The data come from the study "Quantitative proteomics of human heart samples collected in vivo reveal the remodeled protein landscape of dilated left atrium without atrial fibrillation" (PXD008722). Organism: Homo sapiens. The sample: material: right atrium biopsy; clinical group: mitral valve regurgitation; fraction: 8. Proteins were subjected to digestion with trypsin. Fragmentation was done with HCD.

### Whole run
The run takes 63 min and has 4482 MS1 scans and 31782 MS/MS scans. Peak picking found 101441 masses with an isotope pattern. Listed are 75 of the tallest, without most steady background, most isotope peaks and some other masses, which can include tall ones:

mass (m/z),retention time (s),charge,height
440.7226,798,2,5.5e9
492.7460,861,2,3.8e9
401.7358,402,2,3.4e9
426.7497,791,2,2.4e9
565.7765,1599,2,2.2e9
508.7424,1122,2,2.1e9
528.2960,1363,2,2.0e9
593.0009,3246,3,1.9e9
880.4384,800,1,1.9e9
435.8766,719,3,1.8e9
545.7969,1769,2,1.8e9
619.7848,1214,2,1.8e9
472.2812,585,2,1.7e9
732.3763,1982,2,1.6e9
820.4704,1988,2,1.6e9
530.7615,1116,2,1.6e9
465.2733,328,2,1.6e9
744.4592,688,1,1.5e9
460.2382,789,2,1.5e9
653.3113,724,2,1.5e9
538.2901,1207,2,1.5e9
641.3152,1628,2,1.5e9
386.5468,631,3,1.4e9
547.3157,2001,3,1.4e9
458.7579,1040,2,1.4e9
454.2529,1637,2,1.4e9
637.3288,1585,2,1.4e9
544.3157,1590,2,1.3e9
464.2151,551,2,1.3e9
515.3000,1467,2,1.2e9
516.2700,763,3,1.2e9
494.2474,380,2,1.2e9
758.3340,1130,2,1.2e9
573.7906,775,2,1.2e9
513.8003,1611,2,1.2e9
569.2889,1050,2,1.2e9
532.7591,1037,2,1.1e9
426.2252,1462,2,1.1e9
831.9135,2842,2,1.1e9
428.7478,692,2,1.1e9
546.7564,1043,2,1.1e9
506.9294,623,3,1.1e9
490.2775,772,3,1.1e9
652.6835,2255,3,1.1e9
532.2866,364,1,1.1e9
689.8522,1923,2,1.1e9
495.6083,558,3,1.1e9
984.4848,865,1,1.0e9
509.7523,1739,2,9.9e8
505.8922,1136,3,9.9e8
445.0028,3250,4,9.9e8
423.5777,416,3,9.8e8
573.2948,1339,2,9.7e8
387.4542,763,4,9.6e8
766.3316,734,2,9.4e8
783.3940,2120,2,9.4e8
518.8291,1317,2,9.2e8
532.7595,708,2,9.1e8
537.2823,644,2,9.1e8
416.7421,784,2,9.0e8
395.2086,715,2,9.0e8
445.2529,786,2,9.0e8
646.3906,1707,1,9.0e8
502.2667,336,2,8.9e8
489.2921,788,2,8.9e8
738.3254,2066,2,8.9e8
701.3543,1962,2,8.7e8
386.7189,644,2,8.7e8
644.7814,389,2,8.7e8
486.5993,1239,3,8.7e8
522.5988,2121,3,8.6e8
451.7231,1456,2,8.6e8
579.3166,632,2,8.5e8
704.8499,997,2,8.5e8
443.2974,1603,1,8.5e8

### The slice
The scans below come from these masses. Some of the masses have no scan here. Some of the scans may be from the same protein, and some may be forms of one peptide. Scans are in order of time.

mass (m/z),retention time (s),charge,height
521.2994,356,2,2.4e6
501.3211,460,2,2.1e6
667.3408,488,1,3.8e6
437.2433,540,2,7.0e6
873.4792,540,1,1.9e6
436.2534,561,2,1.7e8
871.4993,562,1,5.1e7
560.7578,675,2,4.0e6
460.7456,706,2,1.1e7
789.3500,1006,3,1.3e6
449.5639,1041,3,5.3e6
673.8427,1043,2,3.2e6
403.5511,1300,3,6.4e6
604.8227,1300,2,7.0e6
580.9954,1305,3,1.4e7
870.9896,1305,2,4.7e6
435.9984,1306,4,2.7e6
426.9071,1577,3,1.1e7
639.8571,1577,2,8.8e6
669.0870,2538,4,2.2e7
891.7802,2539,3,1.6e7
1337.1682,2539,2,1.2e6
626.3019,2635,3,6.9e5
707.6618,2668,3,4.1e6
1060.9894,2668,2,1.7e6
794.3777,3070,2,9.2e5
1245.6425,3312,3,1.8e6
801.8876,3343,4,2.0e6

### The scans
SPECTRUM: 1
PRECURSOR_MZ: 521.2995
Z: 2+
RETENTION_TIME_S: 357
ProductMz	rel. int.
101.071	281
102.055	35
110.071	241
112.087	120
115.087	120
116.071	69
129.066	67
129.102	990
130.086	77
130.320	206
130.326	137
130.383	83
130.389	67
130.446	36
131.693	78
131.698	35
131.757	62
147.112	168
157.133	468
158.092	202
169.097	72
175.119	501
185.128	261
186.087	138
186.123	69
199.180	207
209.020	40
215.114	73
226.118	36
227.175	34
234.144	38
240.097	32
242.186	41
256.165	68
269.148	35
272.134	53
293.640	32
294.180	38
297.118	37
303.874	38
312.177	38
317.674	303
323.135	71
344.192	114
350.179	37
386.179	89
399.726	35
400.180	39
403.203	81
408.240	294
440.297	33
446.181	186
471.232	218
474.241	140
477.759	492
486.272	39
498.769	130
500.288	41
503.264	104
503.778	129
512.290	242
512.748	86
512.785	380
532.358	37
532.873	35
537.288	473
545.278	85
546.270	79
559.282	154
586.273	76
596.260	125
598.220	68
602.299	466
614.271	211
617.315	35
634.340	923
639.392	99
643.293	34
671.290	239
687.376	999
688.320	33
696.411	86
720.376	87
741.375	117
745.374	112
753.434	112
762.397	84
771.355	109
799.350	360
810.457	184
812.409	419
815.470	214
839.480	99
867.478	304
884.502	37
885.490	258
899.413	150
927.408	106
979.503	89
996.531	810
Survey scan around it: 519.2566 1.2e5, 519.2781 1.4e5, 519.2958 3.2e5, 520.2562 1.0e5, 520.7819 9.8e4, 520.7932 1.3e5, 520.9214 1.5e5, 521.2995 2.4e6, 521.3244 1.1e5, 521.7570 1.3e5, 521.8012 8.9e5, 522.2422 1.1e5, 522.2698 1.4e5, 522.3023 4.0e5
Ion assignments: 102.055 [a1], 112.087 [imm R-NH3], 158.092 [y1-NH3], 175.119 [y1], 215.114 [y2-NH3], 272.134 [y3-NH3], 386.179 [y4-NH3], 403.203 [y4], 512.290 [parent-H2O^2], 512.785 [parent-NH3^2], 639.392 [b5], 753.434 [b6], 810.457 [b7], 839.480 [a8], 867.478 [b8]
ID: EKPKRNGGR (0.35)
Source protein: Paxillin (PXN, P49023), if the peptide is right

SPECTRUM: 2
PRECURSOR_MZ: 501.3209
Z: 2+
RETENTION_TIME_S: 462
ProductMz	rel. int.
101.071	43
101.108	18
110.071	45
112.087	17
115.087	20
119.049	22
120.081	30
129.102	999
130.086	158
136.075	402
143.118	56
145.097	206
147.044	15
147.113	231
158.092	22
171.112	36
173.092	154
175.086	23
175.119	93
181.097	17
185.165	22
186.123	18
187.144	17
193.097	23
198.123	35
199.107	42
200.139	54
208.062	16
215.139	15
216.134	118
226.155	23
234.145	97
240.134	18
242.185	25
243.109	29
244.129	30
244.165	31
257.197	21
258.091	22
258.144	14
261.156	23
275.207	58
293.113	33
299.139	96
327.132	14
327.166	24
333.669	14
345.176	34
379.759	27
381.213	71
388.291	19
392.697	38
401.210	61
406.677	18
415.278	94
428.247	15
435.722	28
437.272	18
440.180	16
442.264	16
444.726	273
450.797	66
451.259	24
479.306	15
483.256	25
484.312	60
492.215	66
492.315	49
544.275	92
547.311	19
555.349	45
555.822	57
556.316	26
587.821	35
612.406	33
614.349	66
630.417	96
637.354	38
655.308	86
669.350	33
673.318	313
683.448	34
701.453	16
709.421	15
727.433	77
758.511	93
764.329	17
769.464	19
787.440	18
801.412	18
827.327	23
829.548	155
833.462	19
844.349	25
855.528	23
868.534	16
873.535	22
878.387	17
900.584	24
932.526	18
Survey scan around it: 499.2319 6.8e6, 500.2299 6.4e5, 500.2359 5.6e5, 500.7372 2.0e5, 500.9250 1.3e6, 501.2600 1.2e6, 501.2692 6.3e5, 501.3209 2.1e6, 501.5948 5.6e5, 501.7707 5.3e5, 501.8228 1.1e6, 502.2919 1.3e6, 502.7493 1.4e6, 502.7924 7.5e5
Ion assignments: 101.108 [imm K], 129.102 [y1-H2O], 130.086 [y1-NH3], 145.097 [a2], 147.113 [y1], 173.092 [b2], 216.134 [a3], 244.129 [b3], 257.197 [y2-H2O], 275.207 [y2], 379.759 [y6^2], 388.291 [y3], 415.278 [y7^2], 442.264 [int AKEL], 450.797 [y8^2], 483.256 [b5-H2O], 484.312 [int KELL], 492.315 [parent-H2O^2], 612.406 [y5-H2O], 614.349 [b6], 630.417 [y5], 709.421 [b7-H2O], 727.433 [b7], 758.511 [y6], 829.548 [y7], 855.528 [b8], 900.584 [y8]
ID: TAAKELLKK (0.99)
Source protein: Isoleucine--tRNA ligase, mitochondrial (IARS2, Q9NSE4)

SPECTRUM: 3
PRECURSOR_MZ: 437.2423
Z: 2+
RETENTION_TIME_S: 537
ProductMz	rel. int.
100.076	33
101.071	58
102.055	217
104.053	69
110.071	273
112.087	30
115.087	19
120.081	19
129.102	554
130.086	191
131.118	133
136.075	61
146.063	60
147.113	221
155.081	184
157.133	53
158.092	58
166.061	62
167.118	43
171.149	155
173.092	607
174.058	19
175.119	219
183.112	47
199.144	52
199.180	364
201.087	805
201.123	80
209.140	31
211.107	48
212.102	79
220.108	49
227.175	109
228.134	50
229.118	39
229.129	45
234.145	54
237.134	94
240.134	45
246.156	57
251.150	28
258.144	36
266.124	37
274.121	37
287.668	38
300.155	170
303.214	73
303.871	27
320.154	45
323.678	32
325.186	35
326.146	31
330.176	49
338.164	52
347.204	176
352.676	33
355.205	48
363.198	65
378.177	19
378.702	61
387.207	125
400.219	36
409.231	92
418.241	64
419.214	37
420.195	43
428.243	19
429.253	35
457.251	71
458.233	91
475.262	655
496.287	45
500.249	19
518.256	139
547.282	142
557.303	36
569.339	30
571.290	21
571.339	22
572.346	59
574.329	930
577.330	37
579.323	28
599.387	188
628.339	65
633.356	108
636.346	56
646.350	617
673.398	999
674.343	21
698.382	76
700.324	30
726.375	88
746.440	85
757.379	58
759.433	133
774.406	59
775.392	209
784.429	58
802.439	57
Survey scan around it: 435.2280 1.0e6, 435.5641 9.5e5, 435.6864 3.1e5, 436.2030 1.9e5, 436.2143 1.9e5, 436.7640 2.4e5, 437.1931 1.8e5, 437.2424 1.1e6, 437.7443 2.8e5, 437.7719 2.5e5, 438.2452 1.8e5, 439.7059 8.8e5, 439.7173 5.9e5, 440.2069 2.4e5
Ion assignments: 101.071 [imm Q], 102.055 [imm E], 112.087 [imm R-NH3], 158.092 [y1-NH3], 171.149 [int VV-CO], 173.092 [a2], 175.119 [y1], 199.144 [int VV], 201.087 [b2], 201.123 [int EV-CO], 211.107 [int EV-H2O], 228.134 [int VQ], 229.118 [int EV], 229.129 [y2-NH3], 246.156 [y2], 287.668 [y5^2], 300.155 [b3], 330.176 [y3-NH3], 347.204 [y3], 400.219 [int VQTA], 457.251 [y4-H2O], 458.233 [y4-NH3], 475.262 [y4], 557.303 [y5-NH3], 574.329 [y5], 673.398 [y6], 784.429 [y7-H2O], 802.439 [y7]
ID: AEVVQTAR (0.99)
Source protein: Protein unc-45 homolog B (UNC45B, Q8IWX7)

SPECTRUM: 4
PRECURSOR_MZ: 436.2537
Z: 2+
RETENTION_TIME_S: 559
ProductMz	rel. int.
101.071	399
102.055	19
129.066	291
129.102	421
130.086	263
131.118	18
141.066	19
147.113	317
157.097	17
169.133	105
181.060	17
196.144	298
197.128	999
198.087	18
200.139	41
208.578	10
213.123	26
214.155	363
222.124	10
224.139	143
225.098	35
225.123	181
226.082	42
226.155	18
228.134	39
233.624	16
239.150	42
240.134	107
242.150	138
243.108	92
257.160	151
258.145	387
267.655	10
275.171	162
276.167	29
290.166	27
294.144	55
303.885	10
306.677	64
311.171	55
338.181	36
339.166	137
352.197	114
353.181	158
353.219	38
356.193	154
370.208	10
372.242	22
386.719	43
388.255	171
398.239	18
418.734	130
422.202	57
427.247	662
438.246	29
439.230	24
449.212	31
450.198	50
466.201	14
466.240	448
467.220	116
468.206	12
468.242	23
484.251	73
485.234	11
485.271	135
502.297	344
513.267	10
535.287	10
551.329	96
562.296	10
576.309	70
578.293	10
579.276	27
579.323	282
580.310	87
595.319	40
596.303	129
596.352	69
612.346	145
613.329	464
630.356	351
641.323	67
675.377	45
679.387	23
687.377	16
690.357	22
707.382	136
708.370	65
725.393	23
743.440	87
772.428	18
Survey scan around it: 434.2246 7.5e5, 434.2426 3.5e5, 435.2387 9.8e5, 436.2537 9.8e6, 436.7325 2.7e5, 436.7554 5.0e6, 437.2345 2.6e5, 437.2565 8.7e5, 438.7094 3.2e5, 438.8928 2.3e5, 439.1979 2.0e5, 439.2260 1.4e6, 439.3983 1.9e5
Ion assignments: 101.071 [a1], 129.102 [y1-H2O], 130.086 [y1-NH3], 147.113 [y1], 200.139 [int NL-CO], 214.155 [a2], 224.139 [b2-H2O], 225.123 [b2-NH3], 228.134 [int NL], 242.150 [b2], 243.108 [int QN], 257.160 [y2-H2O], 258.145 [y2-NH3], 275.171 [y2], 352.197 [b3-H2O], 353.181 [b3-NH3], 356.193 [int IQN], 370.208 [b3], 388.255 [y3], 427.247 [parent-H2O^2], 466.240 [b4-H2O], 467.220 [b4-NH3], 484.251 [b4], 485.271 [y4-NH3], 502.297 [y4], 579.323 [b5-H2O], 580.310 [b5-NH3], 613.329 [y5-NH3], 630.356 [y5], 707.382 [b6-H2O], 708.370 [b6-NH3], 725.393 [b6], 743.440 [y6]
ID: QIQNLQK (0.99)
Source protein: cAMP-dependent protein kinase type I-alpha regulatory subunit (PRKAR1A, P10644)

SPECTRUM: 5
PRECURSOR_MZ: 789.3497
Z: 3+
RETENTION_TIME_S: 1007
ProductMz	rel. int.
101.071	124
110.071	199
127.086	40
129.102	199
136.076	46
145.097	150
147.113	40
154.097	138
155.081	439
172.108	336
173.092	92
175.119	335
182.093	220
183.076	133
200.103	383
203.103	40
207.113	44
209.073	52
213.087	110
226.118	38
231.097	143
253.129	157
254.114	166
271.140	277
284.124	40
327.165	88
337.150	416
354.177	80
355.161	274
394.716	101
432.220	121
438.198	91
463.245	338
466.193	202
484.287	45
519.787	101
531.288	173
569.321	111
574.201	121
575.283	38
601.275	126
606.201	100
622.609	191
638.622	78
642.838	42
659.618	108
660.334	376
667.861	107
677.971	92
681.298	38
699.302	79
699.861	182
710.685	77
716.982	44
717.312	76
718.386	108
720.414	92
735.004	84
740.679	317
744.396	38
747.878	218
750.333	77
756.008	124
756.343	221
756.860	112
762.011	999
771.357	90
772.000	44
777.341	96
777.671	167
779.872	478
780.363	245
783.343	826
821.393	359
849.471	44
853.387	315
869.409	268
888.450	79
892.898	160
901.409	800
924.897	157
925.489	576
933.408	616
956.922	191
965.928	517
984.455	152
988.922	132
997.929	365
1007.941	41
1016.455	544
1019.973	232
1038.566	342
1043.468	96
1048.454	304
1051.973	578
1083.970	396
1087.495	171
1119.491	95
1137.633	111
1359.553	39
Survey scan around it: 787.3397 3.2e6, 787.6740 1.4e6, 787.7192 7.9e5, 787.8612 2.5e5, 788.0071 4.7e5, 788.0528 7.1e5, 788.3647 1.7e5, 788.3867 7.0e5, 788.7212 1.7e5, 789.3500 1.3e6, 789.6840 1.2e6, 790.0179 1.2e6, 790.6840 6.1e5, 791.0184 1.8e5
Ion assignments: 101.071 [a1], 110.071 [imm H], 145.097 [int AT-CO], 155.081 [int AT-H2O], 172.108 [a2], 173.092 [int AT], 175.119 [y1], 182.093 [b2-H2O], 183.076 [b2-NH3], 200.103 [b2], 203.103 [int TE-CO], 213.087 [int TE-H2O], 231.097 [int TE], 253.129 [b3-H2O], 254.114 [b3-NH3], 271.140 [b3], 354.177 [b4-H2O], 355.161 [b4-NH3], 394.716 [y6^2], 432.220 [y3], 463.245 [y7^2], 519.787 [y8^2], 531.288 [y4], 569.321 [y9^2], 642.838 [y10^2], 660.334 [y5], 667.861 [y11-CH4SO^2], 699.302 [y16^3], 699.861 [y11^2], 747.878 [y12-CH4SO^2], 771.357 [y12-NH3^2], 779.872 [y12^2], 783.343 [parent-H2O^3], 821.393 [y13-CH4SO^2], 853.387 [y13^2], 901.409 [y14-CH4SO^2], 924.897 [y14-NH3^2], 925.489 [y7], 933.408 [y14^2], 965.928 [y15-CH4SO^2], 988.922 [y15-H2O^2], 997.929 [y15^2], 1016.455 [y16-CH4SO^2], 1038.566 [y8], 1048.454 [y16^2], 1051.973 [y17-CH4SO^2], 1083.970 [y17^2], 1087.495 [y18-CH4SO^2], 1119.491 [y18^2], 1137.633 [y9]
ID: QAATEC[+57.0215]M[+15.9949]C[+57.0215]NM[+15.9949]VLHKEVQER (0.99)
Source protein: Protein unc-45 homolog B (UNC45B, Q8IWX7)

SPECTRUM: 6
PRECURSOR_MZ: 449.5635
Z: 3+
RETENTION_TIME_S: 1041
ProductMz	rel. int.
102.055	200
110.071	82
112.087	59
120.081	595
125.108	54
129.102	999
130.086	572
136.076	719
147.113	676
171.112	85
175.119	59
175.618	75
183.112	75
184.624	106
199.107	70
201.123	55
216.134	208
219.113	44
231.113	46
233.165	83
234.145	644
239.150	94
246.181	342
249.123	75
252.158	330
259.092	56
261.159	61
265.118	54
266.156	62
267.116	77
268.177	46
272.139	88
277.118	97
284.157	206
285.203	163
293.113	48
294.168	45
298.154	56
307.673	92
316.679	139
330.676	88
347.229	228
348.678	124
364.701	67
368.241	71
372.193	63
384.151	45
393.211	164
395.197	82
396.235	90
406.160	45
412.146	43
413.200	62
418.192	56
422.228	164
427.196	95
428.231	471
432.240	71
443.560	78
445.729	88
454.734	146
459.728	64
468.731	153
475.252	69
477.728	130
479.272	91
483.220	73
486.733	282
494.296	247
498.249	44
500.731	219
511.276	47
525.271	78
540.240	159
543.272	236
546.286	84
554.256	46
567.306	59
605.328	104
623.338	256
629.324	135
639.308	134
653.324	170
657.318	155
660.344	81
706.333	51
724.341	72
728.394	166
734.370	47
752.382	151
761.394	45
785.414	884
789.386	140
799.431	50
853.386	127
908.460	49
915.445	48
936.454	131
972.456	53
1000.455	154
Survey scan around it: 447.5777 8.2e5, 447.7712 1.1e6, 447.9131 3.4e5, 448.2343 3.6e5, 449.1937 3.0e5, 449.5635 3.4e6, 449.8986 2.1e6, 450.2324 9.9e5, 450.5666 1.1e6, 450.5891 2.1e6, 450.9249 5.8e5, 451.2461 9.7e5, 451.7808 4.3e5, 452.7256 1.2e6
Ion assignments: 102.055 [imm E], 112.087 [imm R-NH3], 120.081 [imm F], 129.102 [y1-H2O], 130.086 [y1-NH3], 136.076 [imm Y], 147.113 [y1], 216.134 [y2-H2O], 234.145 [y2], 268.177 [b2-NH3], 285.203 [b2], 298.154 [b4^2], 347.229 [y3], 368.241 [b3-CH4SO], 406.160 [int EEF], 418.192 [b6-H2O^2], 427.196 [b6^2], 428.231 [parent-CH4SO^3], 432.240 [b3], 443.560 [parent-H2O^3], 494.296 [y4], 500.731 [b7^2], 605.328 [y5-H2O], 623.338 [y5], 660.344 [b5-CH4SO], 706.333 [b5-H2O], 724.341 [b5], 734.370 [y6-H2O], 752.382 [y6], 789.386 [b6-CH4SO], 853.386 [b6], 915.445 [y7], 936.454 [b7-CH4SO], 972.456 [a7], 1000.455 [b7]
ID: RKM[+15.9949]YEEFLSK (0.99)
Source protein: cAMP-dependent protein kinase type I-alpha regulatory subunit (PRKAR1A, P10644) (or a close relative)

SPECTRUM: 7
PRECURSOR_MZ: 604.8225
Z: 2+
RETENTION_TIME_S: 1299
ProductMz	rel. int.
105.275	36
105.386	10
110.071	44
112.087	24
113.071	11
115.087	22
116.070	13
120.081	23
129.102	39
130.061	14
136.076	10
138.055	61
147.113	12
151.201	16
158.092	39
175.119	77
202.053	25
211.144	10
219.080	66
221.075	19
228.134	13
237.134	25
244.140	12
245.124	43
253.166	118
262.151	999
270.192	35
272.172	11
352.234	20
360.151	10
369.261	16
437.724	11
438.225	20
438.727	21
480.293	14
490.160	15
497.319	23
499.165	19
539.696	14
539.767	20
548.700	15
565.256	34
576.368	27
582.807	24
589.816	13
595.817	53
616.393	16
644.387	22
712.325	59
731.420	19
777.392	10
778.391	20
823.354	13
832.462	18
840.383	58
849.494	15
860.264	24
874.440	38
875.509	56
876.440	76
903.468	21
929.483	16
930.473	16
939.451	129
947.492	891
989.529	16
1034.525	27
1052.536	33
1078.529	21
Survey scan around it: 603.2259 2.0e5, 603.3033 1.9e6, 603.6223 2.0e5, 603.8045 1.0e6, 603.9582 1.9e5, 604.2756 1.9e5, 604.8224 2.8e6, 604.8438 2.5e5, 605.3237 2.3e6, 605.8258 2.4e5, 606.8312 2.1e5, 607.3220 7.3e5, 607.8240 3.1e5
Ion assignments: 112.087 [imm R-NH3], 120.081 [imm F], 158.092 [y1-NH3], 175.119 [y1], 228.134 [int VQ], 244.140 [y2-H2O], 245.124 [y2-NH3], 253.166 [b2-NH3], 262.151 [y2], 270.192 [b2], 352.234 [b3-NH3], 360.151 [y3-NH3], 369.261 [b3], 480.293 [b4-NH3], 497.319 [b4], 539.767 [y9-NH3^2], 565.256 [y5], 595.817 [parent-H2O^2], 616.393 [a5], 644.387 [b5], 712.325 [y6], 731.420 [b6], 823.354 [y7-NH3], 832.462 [b7], 840.383 [y7], 929.483 [b8-H2O], 930.473 [b8-NH3], 939.451 [y8], 947.492 [b8], 1034.525 [b9], 1078.529 [y9-NH3]
ID: LRVQFSTDSR (0.99)
Source protein: Protein unc-45 homolog B (UNC45B, Q8IWX7)

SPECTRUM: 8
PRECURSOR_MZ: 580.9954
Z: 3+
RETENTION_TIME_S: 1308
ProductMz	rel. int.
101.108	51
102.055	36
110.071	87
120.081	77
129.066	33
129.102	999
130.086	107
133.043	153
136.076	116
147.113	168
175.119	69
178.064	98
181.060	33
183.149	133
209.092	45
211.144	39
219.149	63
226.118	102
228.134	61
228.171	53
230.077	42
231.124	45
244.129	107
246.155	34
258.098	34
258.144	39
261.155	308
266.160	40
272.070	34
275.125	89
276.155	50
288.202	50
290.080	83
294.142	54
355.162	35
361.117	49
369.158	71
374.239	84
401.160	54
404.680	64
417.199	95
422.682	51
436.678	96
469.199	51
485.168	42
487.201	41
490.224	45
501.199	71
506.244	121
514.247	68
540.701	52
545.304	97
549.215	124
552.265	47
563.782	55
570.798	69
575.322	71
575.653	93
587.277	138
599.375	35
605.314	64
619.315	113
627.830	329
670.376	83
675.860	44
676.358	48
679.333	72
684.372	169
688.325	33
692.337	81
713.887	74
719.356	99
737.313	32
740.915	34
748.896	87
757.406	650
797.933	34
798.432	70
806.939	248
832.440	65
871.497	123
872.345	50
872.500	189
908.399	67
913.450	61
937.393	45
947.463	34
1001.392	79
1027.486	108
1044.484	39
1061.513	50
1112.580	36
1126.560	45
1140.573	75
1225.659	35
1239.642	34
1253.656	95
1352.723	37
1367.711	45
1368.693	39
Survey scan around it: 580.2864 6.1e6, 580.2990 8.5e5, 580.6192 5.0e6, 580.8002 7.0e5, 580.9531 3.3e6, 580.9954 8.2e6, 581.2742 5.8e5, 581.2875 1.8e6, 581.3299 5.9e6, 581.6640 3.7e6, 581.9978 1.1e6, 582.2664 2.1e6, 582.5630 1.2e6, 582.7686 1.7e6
Ion assignments: 101.108 [a1], 129.102 [y1-H2O], 130.086 [y1-NH3], 147.113 [y1], 211.144 [b2-NH3], 228.171 [b2], 244.129 [y2-NH3], 261.155 [y2], 374.239 [y3], 575.322 [parent-NH3^3], 575.653 [parent-NH3^3 isotope], 619.315 [b12-NH3^2], 627.830 [b12^2], 675.860 [b13-NH3^2], 676.358 [b13-NH3^2 isotope], 684.372 [b13^2], 713.887 [y13^2], 740.915 [b14^2], 748.896 [y14-NH3^2], 757.406 [y14^2], 797.933 [b15^2], 798.432 [y15-NH3^2], 806.939 [y15^2], 1352.723 [y12-NH3]
ID: KVSGQGRDQALNLLNK (0.99)
Source protein: Protein unc-45 homolog B (UNC45B, Q8IWX7)

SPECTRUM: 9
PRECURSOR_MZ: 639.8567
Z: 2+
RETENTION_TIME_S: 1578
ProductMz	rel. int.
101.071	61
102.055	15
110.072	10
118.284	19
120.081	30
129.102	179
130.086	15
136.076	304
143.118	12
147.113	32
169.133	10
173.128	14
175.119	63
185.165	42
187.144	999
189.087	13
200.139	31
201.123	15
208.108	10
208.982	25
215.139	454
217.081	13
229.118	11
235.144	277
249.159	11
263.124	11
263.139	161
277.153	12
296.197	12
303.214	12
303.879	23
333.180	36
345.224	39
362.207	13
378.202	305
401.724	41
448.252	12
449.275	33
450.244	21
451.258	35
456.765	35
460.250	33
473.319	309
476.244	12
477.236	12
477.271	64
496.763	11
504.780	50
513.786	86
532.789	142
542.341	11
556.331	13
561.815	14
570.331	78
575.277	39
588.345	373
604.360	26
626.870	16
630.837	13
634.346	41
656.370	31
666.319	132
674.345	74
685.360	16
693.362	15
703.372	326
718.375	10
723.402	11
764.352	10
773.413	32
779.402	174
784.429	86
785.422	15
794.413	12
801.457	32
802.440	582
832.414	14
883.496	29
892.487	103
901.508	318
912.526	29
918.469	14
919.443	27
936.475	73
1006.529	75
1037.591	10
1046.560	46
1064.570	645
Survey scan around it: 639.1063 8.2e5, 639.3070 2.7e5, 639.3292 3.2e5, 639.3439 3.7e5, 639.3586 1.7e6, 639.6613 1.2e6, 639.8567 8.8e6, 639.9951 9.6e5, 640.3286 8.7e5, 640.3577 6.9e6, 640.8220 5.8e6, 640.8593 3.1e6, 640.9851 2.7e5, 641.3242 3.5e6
Ion assignments: 129.102 [y1-H2O], 130.086 [y1-NH3], 136.076 [imm Y], 147.113 [y1], 187.144 [a2], 215.139 [b2], 235.144 [int YV-CO], 249.159 [int IY-CO], 263.139 [int YV], 277.153 [int IY], 303.214 [y2], 362.207 [int YVV], 378.202 [b3], 401.724 [y7^2], 449.275 [a4], 451.258 [y8^2], 473.319 [y4], 477.236 [int YVVD], 477.271 [b4], 532.789 [y9^2], 588.345 [y5], 685.360 [y6-H2O], 703.372 [y6], 784.429 [y7-H2O], 802.440 [y7], 883.496 [y8-H2O], 901.508 [y8], 1046.560 [y9-H2O], 1064.570 [y9]
ID: TIYVVDN[+0.9840]GLRK (0.99)
Source protein: Protein unc-45 homolog B (UNC45B, Q8IWX7)

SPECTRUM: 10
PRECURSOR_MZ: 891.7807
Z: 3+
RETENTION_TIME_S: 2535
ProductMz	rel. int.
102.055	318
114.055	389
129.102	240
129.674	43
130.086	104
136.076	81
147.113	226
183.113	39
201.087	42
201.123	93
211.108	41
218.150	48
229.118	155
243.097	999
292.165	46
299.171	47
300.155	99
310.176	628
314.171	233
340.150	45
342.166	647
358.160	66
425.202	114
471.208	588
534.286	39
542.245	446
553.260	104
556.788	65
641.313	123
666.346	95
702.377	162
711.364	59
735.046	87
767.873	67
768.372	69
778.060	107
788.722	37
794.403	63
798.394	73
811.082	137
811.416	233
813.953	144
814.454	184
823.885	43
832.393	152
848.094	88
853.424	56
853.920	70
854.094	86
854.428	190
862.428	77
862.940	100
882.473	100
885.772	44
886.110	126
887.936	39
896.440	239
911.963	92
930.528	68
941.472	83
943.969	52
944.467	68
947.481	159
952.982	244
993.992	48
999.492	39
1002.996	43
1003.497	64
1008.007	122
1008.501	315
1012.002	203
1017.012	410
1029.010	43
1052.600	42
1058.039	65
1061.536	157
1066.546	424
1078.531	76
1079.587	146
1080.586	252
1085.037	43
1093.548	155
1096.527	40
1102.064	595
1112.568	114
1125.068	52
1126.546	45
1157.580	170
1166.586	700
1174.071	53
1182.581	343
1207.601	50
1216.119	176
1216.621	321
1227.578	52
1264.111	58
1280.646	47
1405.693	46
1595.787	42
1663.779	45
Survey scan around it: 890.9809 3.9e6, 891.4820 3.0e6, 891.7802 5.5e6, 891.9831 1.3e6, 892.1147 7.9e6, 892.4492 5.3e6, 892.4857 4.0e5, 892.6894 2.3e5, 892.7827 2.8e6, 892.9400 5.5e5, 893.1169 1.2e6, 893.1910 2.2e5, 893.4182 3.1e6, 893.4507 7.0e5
Ion assignments: 102.055 [imm E], 114.055 [b1], 129.102 [y1-H2O], 130.086 [y1-NH3], 136.076 [imm Y], 147.113 [y1], 201.087 [int EA], 201.123 [int EV-CO], 211.108 [int EV-H2O], 229.118 [int EV], 243.097 [b2], 292.165 [y2-H2O], 299.171 [int AVQ], 300.155 [int VEA], 310.176 [y2], 314.171 [a3], 340.150 [int EVE-H2O], 342.166 [b3], 358.160 [int EVE], 425.202 [y3], 471.208 [b4], 542.245 [b5], 553.260 [y4], 641.313 [b6], 666.346 [y5], 767.873 [y12^2], 768.372 [y12^2 isotope], 778.060 [y19^3], 794.403 [y6], 811.082 [y20^3], 811.416 [y20^3 isotope], 823.885 [y13-NH3^2], 832.393 [y13^2], 854.094 [y21^3], 854.428 [y21^3 isotope], 885.772 [parent-H2O^3], 886.110 [parent-NH3^3], 896.440 [y14^2], 941.472 [y7], 943.969 [y15-H2O^2], 944.467 [y15-NH3^2], 952.982 [y15^2], 1008.007 [y16-H2O^2], 1008.501 [y16-NH3^2], 1017.012 [y16^2], 1058.039 [y17-NH3^2], 1066.546 [y17^2], 1078.531 [y8], 1093.548 [y18-NH3^2], 1102.064 [y18^2], 1125.068 [b19^2], 1157.580 [y19-H2O^2], 1166.586 [y19^2], 1174.071 [b20-NH3^2], 1182.581 [b20^2], 1207.601 [y20-NH3^2], 1216.119 [y20^2], 1216.621 [y9-H2O], 1264.111 [b21^2], 1280.646 [y21^2], 1405.693 [y11], 1595.787 [b14], 1663.779 [y13]
ID: [+42.0106]-AEVEAVQLKEEGNRHFQLQDYK (0.99)
Source protein: Protein unc-45 homolog B (UNC45B, Q8IWX7)

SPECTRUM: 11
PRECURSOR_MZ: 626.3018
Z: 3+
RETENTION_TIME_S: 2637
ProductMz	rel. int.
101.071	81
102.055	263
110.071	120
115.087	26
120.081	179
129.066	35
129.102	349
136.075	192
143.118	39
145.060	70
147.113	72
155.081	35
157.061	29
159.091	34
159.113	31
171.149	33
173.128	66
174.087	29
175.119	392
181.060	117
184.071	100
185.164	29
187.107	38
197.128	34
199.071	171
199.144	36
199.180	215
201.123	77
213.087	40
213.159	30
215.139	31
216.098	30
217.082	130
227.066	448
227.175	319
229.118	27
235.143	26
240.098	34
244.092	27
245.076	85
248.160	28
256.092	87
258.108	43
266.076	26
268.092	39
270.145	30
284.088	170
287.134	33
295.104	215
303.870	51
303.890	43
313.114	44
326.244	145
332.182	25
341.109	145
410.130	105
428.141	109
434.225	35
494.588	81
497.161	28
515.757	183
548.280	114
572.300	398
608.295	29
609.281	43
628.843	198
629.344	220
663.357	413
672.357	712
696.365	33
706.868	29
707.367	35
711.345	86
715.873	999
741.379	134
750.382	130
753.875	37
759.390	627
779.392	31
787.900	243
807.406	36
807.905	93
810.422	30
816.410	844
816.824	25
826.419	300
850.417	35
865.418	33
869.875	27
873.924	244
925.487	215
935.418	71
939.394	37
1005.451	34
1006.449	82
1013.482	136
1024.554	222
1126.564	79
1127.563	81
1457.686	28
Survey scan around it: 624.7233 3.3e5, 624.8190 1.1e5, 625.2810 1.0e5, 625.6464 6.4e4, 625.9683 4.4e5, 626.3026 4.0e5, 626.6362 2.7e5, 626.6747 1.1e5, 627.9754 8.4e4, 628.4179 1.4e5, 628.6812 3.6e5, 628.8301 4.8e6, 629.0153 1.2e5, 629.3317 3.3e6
Ion assignments: 102.055 [a1], 120.081 [imm F], 136.075 [imm Y], 145.060 [int GS], 173.128 [int SI-CO], 175.119 [y1], 199.180 [int IL-CO], 201.123 [int SI], 217.082 [a2], 227.066 [b2-H2O], 227.175 [int IL], 245.076 [b2], 284.088 [b3-H2O], 287.134 [y2-NH3], 341.109 [b4-H2O], 428.141 [b5-H2O], 434.225 [y6^2], 515.757 [y7^2], 548.280 [y4], 572.300 [y8^2], 628.843 [y9^2], 629.344 [y9^2 isotope], 663.357 [y10-H2O^2], 672.357 [y10^2], 706.868 [y11-H2O^2], 707.367 [y11-NH3^2], 711.345 [y5], 715.873 [y11^2], 750.382 [y12-H2O^2], 759.390 [y12^2], 779.392 [y13-NH3^2], 787.900 [y13^2], 807.406 [y14-H2O^2], 807.905 [y14-NH3^2], 816.410 [y14^2], 850.417 [y6-NH3], 865.418 [y15-NH3^2], 873.924 [y15^2], 1013.482 [y7-NH3], 1126.564 [y8-NH3], 1127.563 [y8-NH3 isotope]
ID: EN[+0.9840]GGSSSILYRYPFER isolated at M+1 (0.90)
Source protein: Beta-2-syntrophin (SNTB2, Q13425)

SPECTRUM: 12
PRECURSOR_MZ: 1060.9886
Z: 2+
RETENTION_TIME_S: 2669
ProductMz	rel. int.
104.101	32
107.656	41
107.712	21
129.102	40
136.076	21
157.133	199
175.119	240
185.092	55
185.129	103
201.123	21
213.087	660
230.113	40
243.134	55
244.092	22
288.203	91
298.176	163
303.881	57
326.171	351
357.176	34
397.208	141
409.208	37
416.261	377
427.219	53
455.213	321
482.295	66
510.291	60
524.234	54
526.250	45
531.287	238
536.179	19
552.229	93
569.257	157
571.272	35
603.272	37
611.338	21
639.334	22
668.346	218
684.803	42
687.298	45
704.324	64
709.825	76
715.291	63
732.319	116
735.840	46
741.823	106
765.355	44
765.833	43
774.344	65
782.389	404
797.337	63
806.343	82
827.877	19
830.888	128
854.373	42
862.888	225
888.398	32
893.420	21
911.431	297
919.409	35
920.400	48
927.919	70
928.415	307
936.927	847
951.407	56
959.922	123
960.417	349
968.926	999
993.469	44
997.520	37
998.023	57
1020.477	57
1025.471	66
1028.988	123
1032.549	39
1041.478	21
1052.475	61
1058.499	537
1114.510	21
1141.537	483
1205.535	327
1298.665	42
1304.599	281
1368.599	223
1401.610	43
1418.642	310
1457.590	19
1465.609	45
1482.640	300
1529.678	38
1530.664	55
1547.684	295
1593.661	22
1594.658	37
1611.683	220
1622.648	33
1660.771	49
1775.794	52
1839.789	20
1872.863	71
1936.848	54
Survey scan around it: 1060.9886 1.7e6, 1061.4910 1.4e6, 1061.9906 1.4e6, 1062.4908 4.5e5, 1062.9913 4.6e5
Ion assignments: 136.076 [imm Y], 157.133 [a2], 175.119 [y1], 185.092 [int PD-CO], 185.129 [b2], 213.087 [int PD], 243.134 [int IE], 244.092 [int EN], 288.203 [y2], 326.171 [int LPD], 357.176 [int IEN], 397.208 [b4], 416.261 [y3], 455.213 [int PDIE], 482.295 [a5], 510.291 [b5], 531.287 [y4], 569.257 [int PDIEN], 571.272 [y9-CH4SO^2], 603.272 [y9^2], 611.338 [a6], 639.334 [b6], 668.346 [y5], 684.803 [y10^2], 709.825 [y11-CH4SO^2], 732.319 [int PDIENY], 741.823 [y11^2], 765.355 [y6-NH3], 774.344 [y12-CH4SO^2], 782.389 [y6], 797.337 [y12-H2O^2], 806.343 [y12^2], 830.888 [y13-CH4SO^2], 854.373 [y13-NH3^2], 862.888 [y13^2], 888.398 [y14-CH4SO^2], 893.420 [y7-H2O], 911.431 [y7], 920.400 [y14^2], 936.927 [y15-CH4SO^2], 959.922 [y15-H2O^2], 960.417 [y15-NH3^2], 968.926 [y15^2], 993.469 [y16-CH4SO^2], 1025.471 [y16^2], 1028.988 [parent-CH4SO^2], 1041.478 [y8-NH3], 1052.475 [parent-NH3^2], 1058.499 [y8], 1141.537 [y9-CH4SO], 1205.535 [y9], 1304.599 [y10-CH4SO], 1368.599 [y10], 1418.642 [y11-CH4SO], 1465.609 [y11-NH3], 1482.640 [y11], 1547.684 [y12-CH4SO], 1593.661 [y12-H2O], 1594.658 [y12-NH3], 1611.683 [y12], 1660.771 [y13-CH4SO], 1775.794 [y14-CH4SO], 1839.789 [y14], 1936.848 [y15]
ID: ALPDIENYM[+15.9949]FENHDQLR (0.99)
Source protein: Protein unc-45 homolog B (UNC45B, Q8IWX7)

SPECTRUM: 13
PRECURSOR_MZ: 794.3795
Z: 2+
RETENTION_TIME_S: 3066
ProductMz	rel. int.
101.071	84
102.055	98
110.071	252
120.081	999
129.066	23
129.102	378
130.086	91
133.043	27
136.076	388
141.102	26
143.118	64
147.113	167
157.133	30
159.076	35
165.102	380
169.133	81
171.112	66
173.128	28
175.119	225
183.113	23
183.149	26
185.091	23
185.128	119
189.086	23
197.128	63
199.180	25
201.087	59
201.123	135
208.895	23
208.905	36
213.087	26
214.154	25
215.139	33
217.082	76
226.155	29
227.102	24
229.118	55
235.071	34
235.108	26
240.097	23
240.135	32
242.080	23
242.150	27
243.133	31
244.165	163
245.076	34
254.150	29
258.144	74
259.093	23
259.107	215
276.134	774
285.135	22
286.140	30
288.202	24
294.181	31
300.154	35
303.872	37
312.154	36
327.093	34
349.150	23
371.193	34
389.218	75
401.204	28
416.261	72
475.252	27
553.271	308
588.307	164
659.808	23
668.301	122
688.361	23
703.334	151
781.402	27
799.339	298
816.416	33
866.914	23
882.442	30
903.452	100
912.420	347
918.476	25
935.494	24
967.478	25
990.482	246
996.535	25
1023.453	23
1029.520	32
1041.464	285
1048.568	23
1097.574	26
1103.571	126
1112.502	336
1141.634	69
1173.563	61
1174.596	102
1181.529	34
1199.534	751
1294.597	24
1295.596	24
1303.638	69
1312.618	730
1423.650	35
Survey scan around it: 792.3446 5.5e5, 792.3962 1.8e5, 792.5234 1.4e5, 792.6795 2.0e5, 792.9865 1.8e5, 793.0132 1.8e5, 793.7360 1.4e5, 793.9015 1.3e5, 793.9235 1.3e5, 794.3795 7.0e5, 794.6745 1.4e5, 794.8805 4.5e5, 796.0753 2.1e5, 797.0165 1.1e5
Ion assignments: 101.071 [imm Q], 102.055 [imm E], 120.081 [imm F], 136.076 [imm Y], 159.076 [int SA], 173.128 [int LS-CO], 175.119 [y1], 183.113 [int LS-H2O], 201.087 [int AE], 201.123 [int LS], 214.154 [int QL-CO], 215.139 [int EI-CO], 242.150 [int QL], 243.133 [int EI], 259.107 [b2-NH3], 276.134 [b2], 389.218 [b3], 401.204 [int LSAE], 553.271 [y4], 668.301 [y5], 799.339 [y6], 912.420 [y7], 1023.453 [y8-H2O], 1041.464 [y8], 1112.502 [y9], 1199.534 [y10], 1294.597 [y11-H2O], 1295.596 [y11-NH3], 1312.618 [y11], 1423.650 [y12-NH3]
ID: FQLSAEIMDYQSR (0.99)
Source protein: FYVE and coiled-coil domain-containing protein 1 (FYCO1, Q9BQS8)

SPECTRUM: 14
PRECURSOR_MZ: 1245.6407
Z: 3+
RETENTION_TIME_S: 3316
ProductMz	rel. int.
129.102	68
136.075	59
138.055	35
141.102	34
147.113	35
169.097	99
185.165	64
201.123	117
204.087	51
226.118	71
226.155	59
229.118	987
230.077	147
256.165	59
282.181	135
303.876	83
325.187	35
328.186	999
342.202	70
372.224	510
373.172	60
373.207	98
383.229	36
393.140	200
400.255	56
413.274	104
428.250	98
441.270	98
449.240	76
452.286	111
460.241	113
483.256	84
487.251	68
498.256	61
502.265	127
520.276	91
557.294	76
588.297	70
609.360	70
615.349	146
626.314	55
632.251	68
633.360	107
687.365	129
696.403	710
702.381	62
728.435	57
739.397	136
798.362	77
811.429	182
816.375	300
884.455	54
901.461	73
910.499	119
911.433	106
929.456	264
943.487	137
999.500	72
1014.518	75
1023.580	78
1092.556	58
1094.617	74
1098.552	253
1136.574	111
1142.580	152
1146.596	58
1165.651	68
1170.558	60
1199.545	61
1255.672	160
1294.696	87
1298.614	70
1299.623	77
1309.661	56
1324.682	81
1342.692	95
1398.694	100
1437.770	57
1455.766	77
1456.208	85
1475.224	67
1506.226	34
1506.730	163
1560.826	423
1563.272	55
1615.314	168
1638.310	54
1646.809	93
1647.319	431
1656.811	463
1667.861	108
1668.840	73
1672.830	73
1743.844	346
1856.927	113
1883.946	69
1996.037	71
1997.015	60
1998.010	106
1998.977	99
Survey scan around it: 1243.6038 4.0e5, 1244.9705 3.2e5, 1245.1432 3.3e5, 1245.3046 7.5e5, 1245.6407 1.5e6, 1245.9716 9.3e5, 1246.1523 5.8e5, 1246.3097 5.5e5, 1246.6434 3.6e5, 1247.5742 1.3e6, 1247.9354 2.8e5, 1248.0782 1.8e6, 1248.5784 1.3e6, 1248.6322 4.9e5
Ion assignments: 129.102 [y1-H2O], 136.075 [imm Y], 141.102 [int PA-CO], 147.113 [y1], 169.097 [int PA], 201.123 [a2], 226.118 [int QP], 229.118 [b2], 256.165 [int AAI], 282.181 [int LPA], 325.187 [int PVQ], 328.186 [b3], 342.202 [int EVL], 372.224 [y3], 383.229 [int PALT], 413.274 [a4], 441.270 [b4], 483.256 [y4-NH3], 498.256 [int PALTD], 609.360 [b6], 696.403 [y6], 811.429 [y7], 884.455 [y16^2], 910.499 [y8], 1023.580 [y9], 1094.617 [y10], 1165.651 [y11], 1294.696 [y12], 1398.694 [y24^2], 1456.208 [y25^2], 1506.730 [y26^2], 1563.272 [y27^2], 1615.314 [y29-CH4SO^2], 1638.310 [y29-H2O^2], 1647.319 [y29^2], 1672.830 [b30-H2O^2], 1996.037 [y18]
ID: VEVLPALTDN[+0.9840]YM[+15.9949]YLVIDDETKEAAIVDPVQPQK isolated at M+1 (0.75); or VEVLPALTDNYM[+15.9949]YLVIDDETKEAAIVDPVQPQK isolated at M+2 (0.15)
The 1 Da shift has two readings: isotope or deamidation.
Source protein: Hydroxyacylglutathione hydrolase, mitochondrial (HAGH, Q16775)

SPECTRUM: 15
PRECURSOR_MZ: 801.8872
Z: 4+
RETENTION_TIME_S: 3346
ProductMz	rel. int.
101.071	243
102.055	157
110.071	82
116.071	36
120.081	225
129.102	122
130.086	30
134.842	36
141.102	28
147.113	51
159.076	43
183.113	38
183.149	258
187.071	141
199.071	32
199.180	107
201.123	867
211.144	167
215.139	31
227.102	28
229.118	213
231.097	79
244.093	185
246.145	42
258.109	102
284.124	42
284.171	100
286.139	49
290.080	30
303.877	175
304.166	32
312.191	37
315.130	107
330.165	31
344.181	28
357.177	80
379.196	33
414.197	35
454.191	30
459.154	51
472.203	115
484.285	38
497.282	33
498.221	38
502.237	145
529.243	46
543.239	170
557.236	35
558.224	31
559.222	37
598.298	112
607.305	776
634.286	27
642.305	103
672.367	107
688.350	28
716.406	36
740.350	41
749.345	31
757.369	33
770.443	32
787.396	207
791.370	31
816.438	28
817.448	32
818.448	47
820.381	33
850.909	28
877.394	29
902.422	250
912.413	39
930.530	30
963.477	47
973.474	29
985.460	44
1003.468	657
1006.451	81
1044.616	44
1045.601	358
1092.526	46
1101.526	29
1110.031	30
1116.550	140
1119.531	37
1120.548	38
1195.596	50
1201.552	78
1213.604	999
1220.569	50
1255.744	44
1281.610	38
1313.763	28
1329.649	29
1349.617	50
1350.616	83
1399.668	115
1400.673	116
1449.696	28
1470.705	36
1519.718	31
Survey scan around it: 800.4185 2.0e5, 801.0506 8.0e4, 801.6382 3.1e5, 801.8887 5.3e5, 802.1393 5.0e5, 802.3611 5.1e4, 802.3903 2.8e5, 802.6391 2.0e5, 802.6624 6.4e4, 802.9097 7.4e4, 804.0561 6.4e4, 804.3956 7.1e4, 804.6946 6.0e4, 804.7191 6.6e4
Ion assignments: 101.071 [imm Q], 102.055 [imm E], 110.071 [imm H], 120.081 [imm F], 129.102 [y1-H2O], 130.086 [y1-NH3], 147.113 [y1], 159.076 [int DA-CO], 183.149 [int PI-CO], 187.071 [int DA], 201.123 [a2], 211.144 [int PI], 215.139 [int IT], 227.102 [int EP], 229.118 [b2], 231.097 [int TE], 244.093 [int QD], 258.109 [int QE], 284.124 [int GEP], 284.171 [y2], 286.139 [int DAV], 312.191 [int PIT], 315.130 [int QDA], 330.165 [int VTE], 344.181 [int TEL], 357.177 [b3], 414.197 [int QDAV], 454.191 [b4-H2O], 472.203 [b4], 484.285 [y4], 502.237 [y9^2], 543.239 [b5], 598.298 [y11-H2O^2], 607.305 [y11^2], 642.305 [b6], 672.367 [y6], 740.350 [y20^3], 787.396 [y7], 791.370 [y15-H2O^2], 902.422 [y8], 985.460 [y9-H2O], 1003.468 [y9], 1092.526 [b20-NH3^2], 1110.031 [y20^2], 1116.550 [y10], 1195.596 [y11-H2O], 1213.604 [y11], 1281.610 [y23^2], 1329.649 [b12], 1399.668 [y13], 1400.673 [y13 isotope], 1470.705 [y14]
ID: DLQDAVTELSKEFQEAGEPITDDSTSLHK isolated at M+1 (0.99)
Source protein: FYVE and coiled-coil domain-containing protein 1 (FYCO1, Q9BQS8)

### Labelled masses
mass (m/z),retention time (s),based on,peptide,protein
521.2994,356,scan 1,EKPKRNGGR (only a guess),"PXN, if the peptide is right"
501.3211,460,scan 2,TAAKELLKK,IARS2
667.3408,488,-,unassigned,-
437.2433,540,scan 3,AEVVQTAR,UNC45B
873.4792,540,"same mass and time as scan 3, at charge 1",AEVVQTAR,UNC45B
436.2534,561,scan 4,QIQNLQK,PRKAR1A
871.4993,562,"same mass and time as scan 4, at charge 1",QIQNLQK,PRKAR1A
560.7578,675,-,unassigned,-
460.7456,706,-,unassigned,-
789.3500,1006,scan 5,QAATEC[+57.0215]M[+15.9949]C[+57.0215]NM[+15.9949]VLHKEVQER,UNC45B
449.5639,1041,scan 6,RKM[+15.9949]YEEFLSK,PRKAR1A (or a close relative)
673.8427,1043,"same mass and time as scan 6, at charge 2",RKM[+15.9949]YEEFLSK,PRKAR1A (or a close relative)
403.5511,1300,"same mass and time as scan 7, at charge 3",LRVQFSTDSR,UNC45B
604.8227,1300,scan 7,LRVQFSTDSR,UNC45B
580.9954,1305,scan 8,KVSGQGRDQALNLLNK,UNC45B
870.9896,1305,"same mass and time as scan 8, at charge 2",KVSGQGRDQALNLLNK,UNC45B
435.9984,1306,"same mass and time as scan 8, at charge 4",KVSGQGRDQALNLLNK,UNC45B
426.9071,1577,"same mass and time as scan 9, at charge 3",TIYVVDN[+0.9840]GLRK,UNC45B
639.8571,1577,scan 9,TIYVVDN[+0.9840]GLRK,UNC45B
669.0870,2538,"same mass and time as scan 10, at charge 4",[+42.0106]-AEVEAVQLKEEGNRHFQLQDYK,UNC45B
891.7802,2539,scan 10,[+42.0106]-AEVEAVQLKEEGNRHFQLQDYK,UNC45B
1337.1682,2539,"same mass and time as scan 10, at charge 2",[+42.0106]-AEVEAVQLKEEGNRHFQLQDYK,UNC45B
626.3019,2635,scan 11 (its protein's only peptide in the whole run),EN[+0.9840]GGSSSILYRYPFER isolated at M+1,SNTB2 (rests on one peptide)
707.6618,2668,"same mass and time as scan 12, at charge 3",ALPDIENYM[+15.9949]FENHDQLR,UNC45B
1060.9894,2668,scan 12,ALPDIENYM[+15.9949]FENHDQLR,UNC45B
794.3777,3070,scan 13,FQLSAEIMDYQSR,FYCO1
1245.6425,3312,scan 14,VEVLPALTDN[+0.9840]YM[+15.9949]YLVIDDETKEAAIVDPVQPQK isolated at M+1 (uncertain),HAGH
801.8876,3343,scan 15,DLQDAVTELSKEFQEAGEPITDDSTSLHK isolated at M+1,FYCO1

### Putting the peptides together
- Scans 3, 5, 7, 8, 9, 10 and 12: 7 peptides of Protein unc-45 homolog B (UNC45B, Q8IWX7). These scans cover residues 2-23, 128-137, 290-305, 320-330, 762-797 and 908-915 of its 931 residues.
- Scans 4 and 6: 2 peptides of cAMP-dependent protein kinase type I-alpha regulatory subunit (PRKAR1A, P10644). These scans cover residues 64-70 and 243-252 of its 381 residues. 1 of the peptides could also come from a close relative.
- Scans 13 and 15: 2 peptides of FYVE and coiled-coil domain-containing protein 1 (FYCO1, Q9BQS8). These scans cover residues 16-44 and 1005-1017 of its 1478 residues.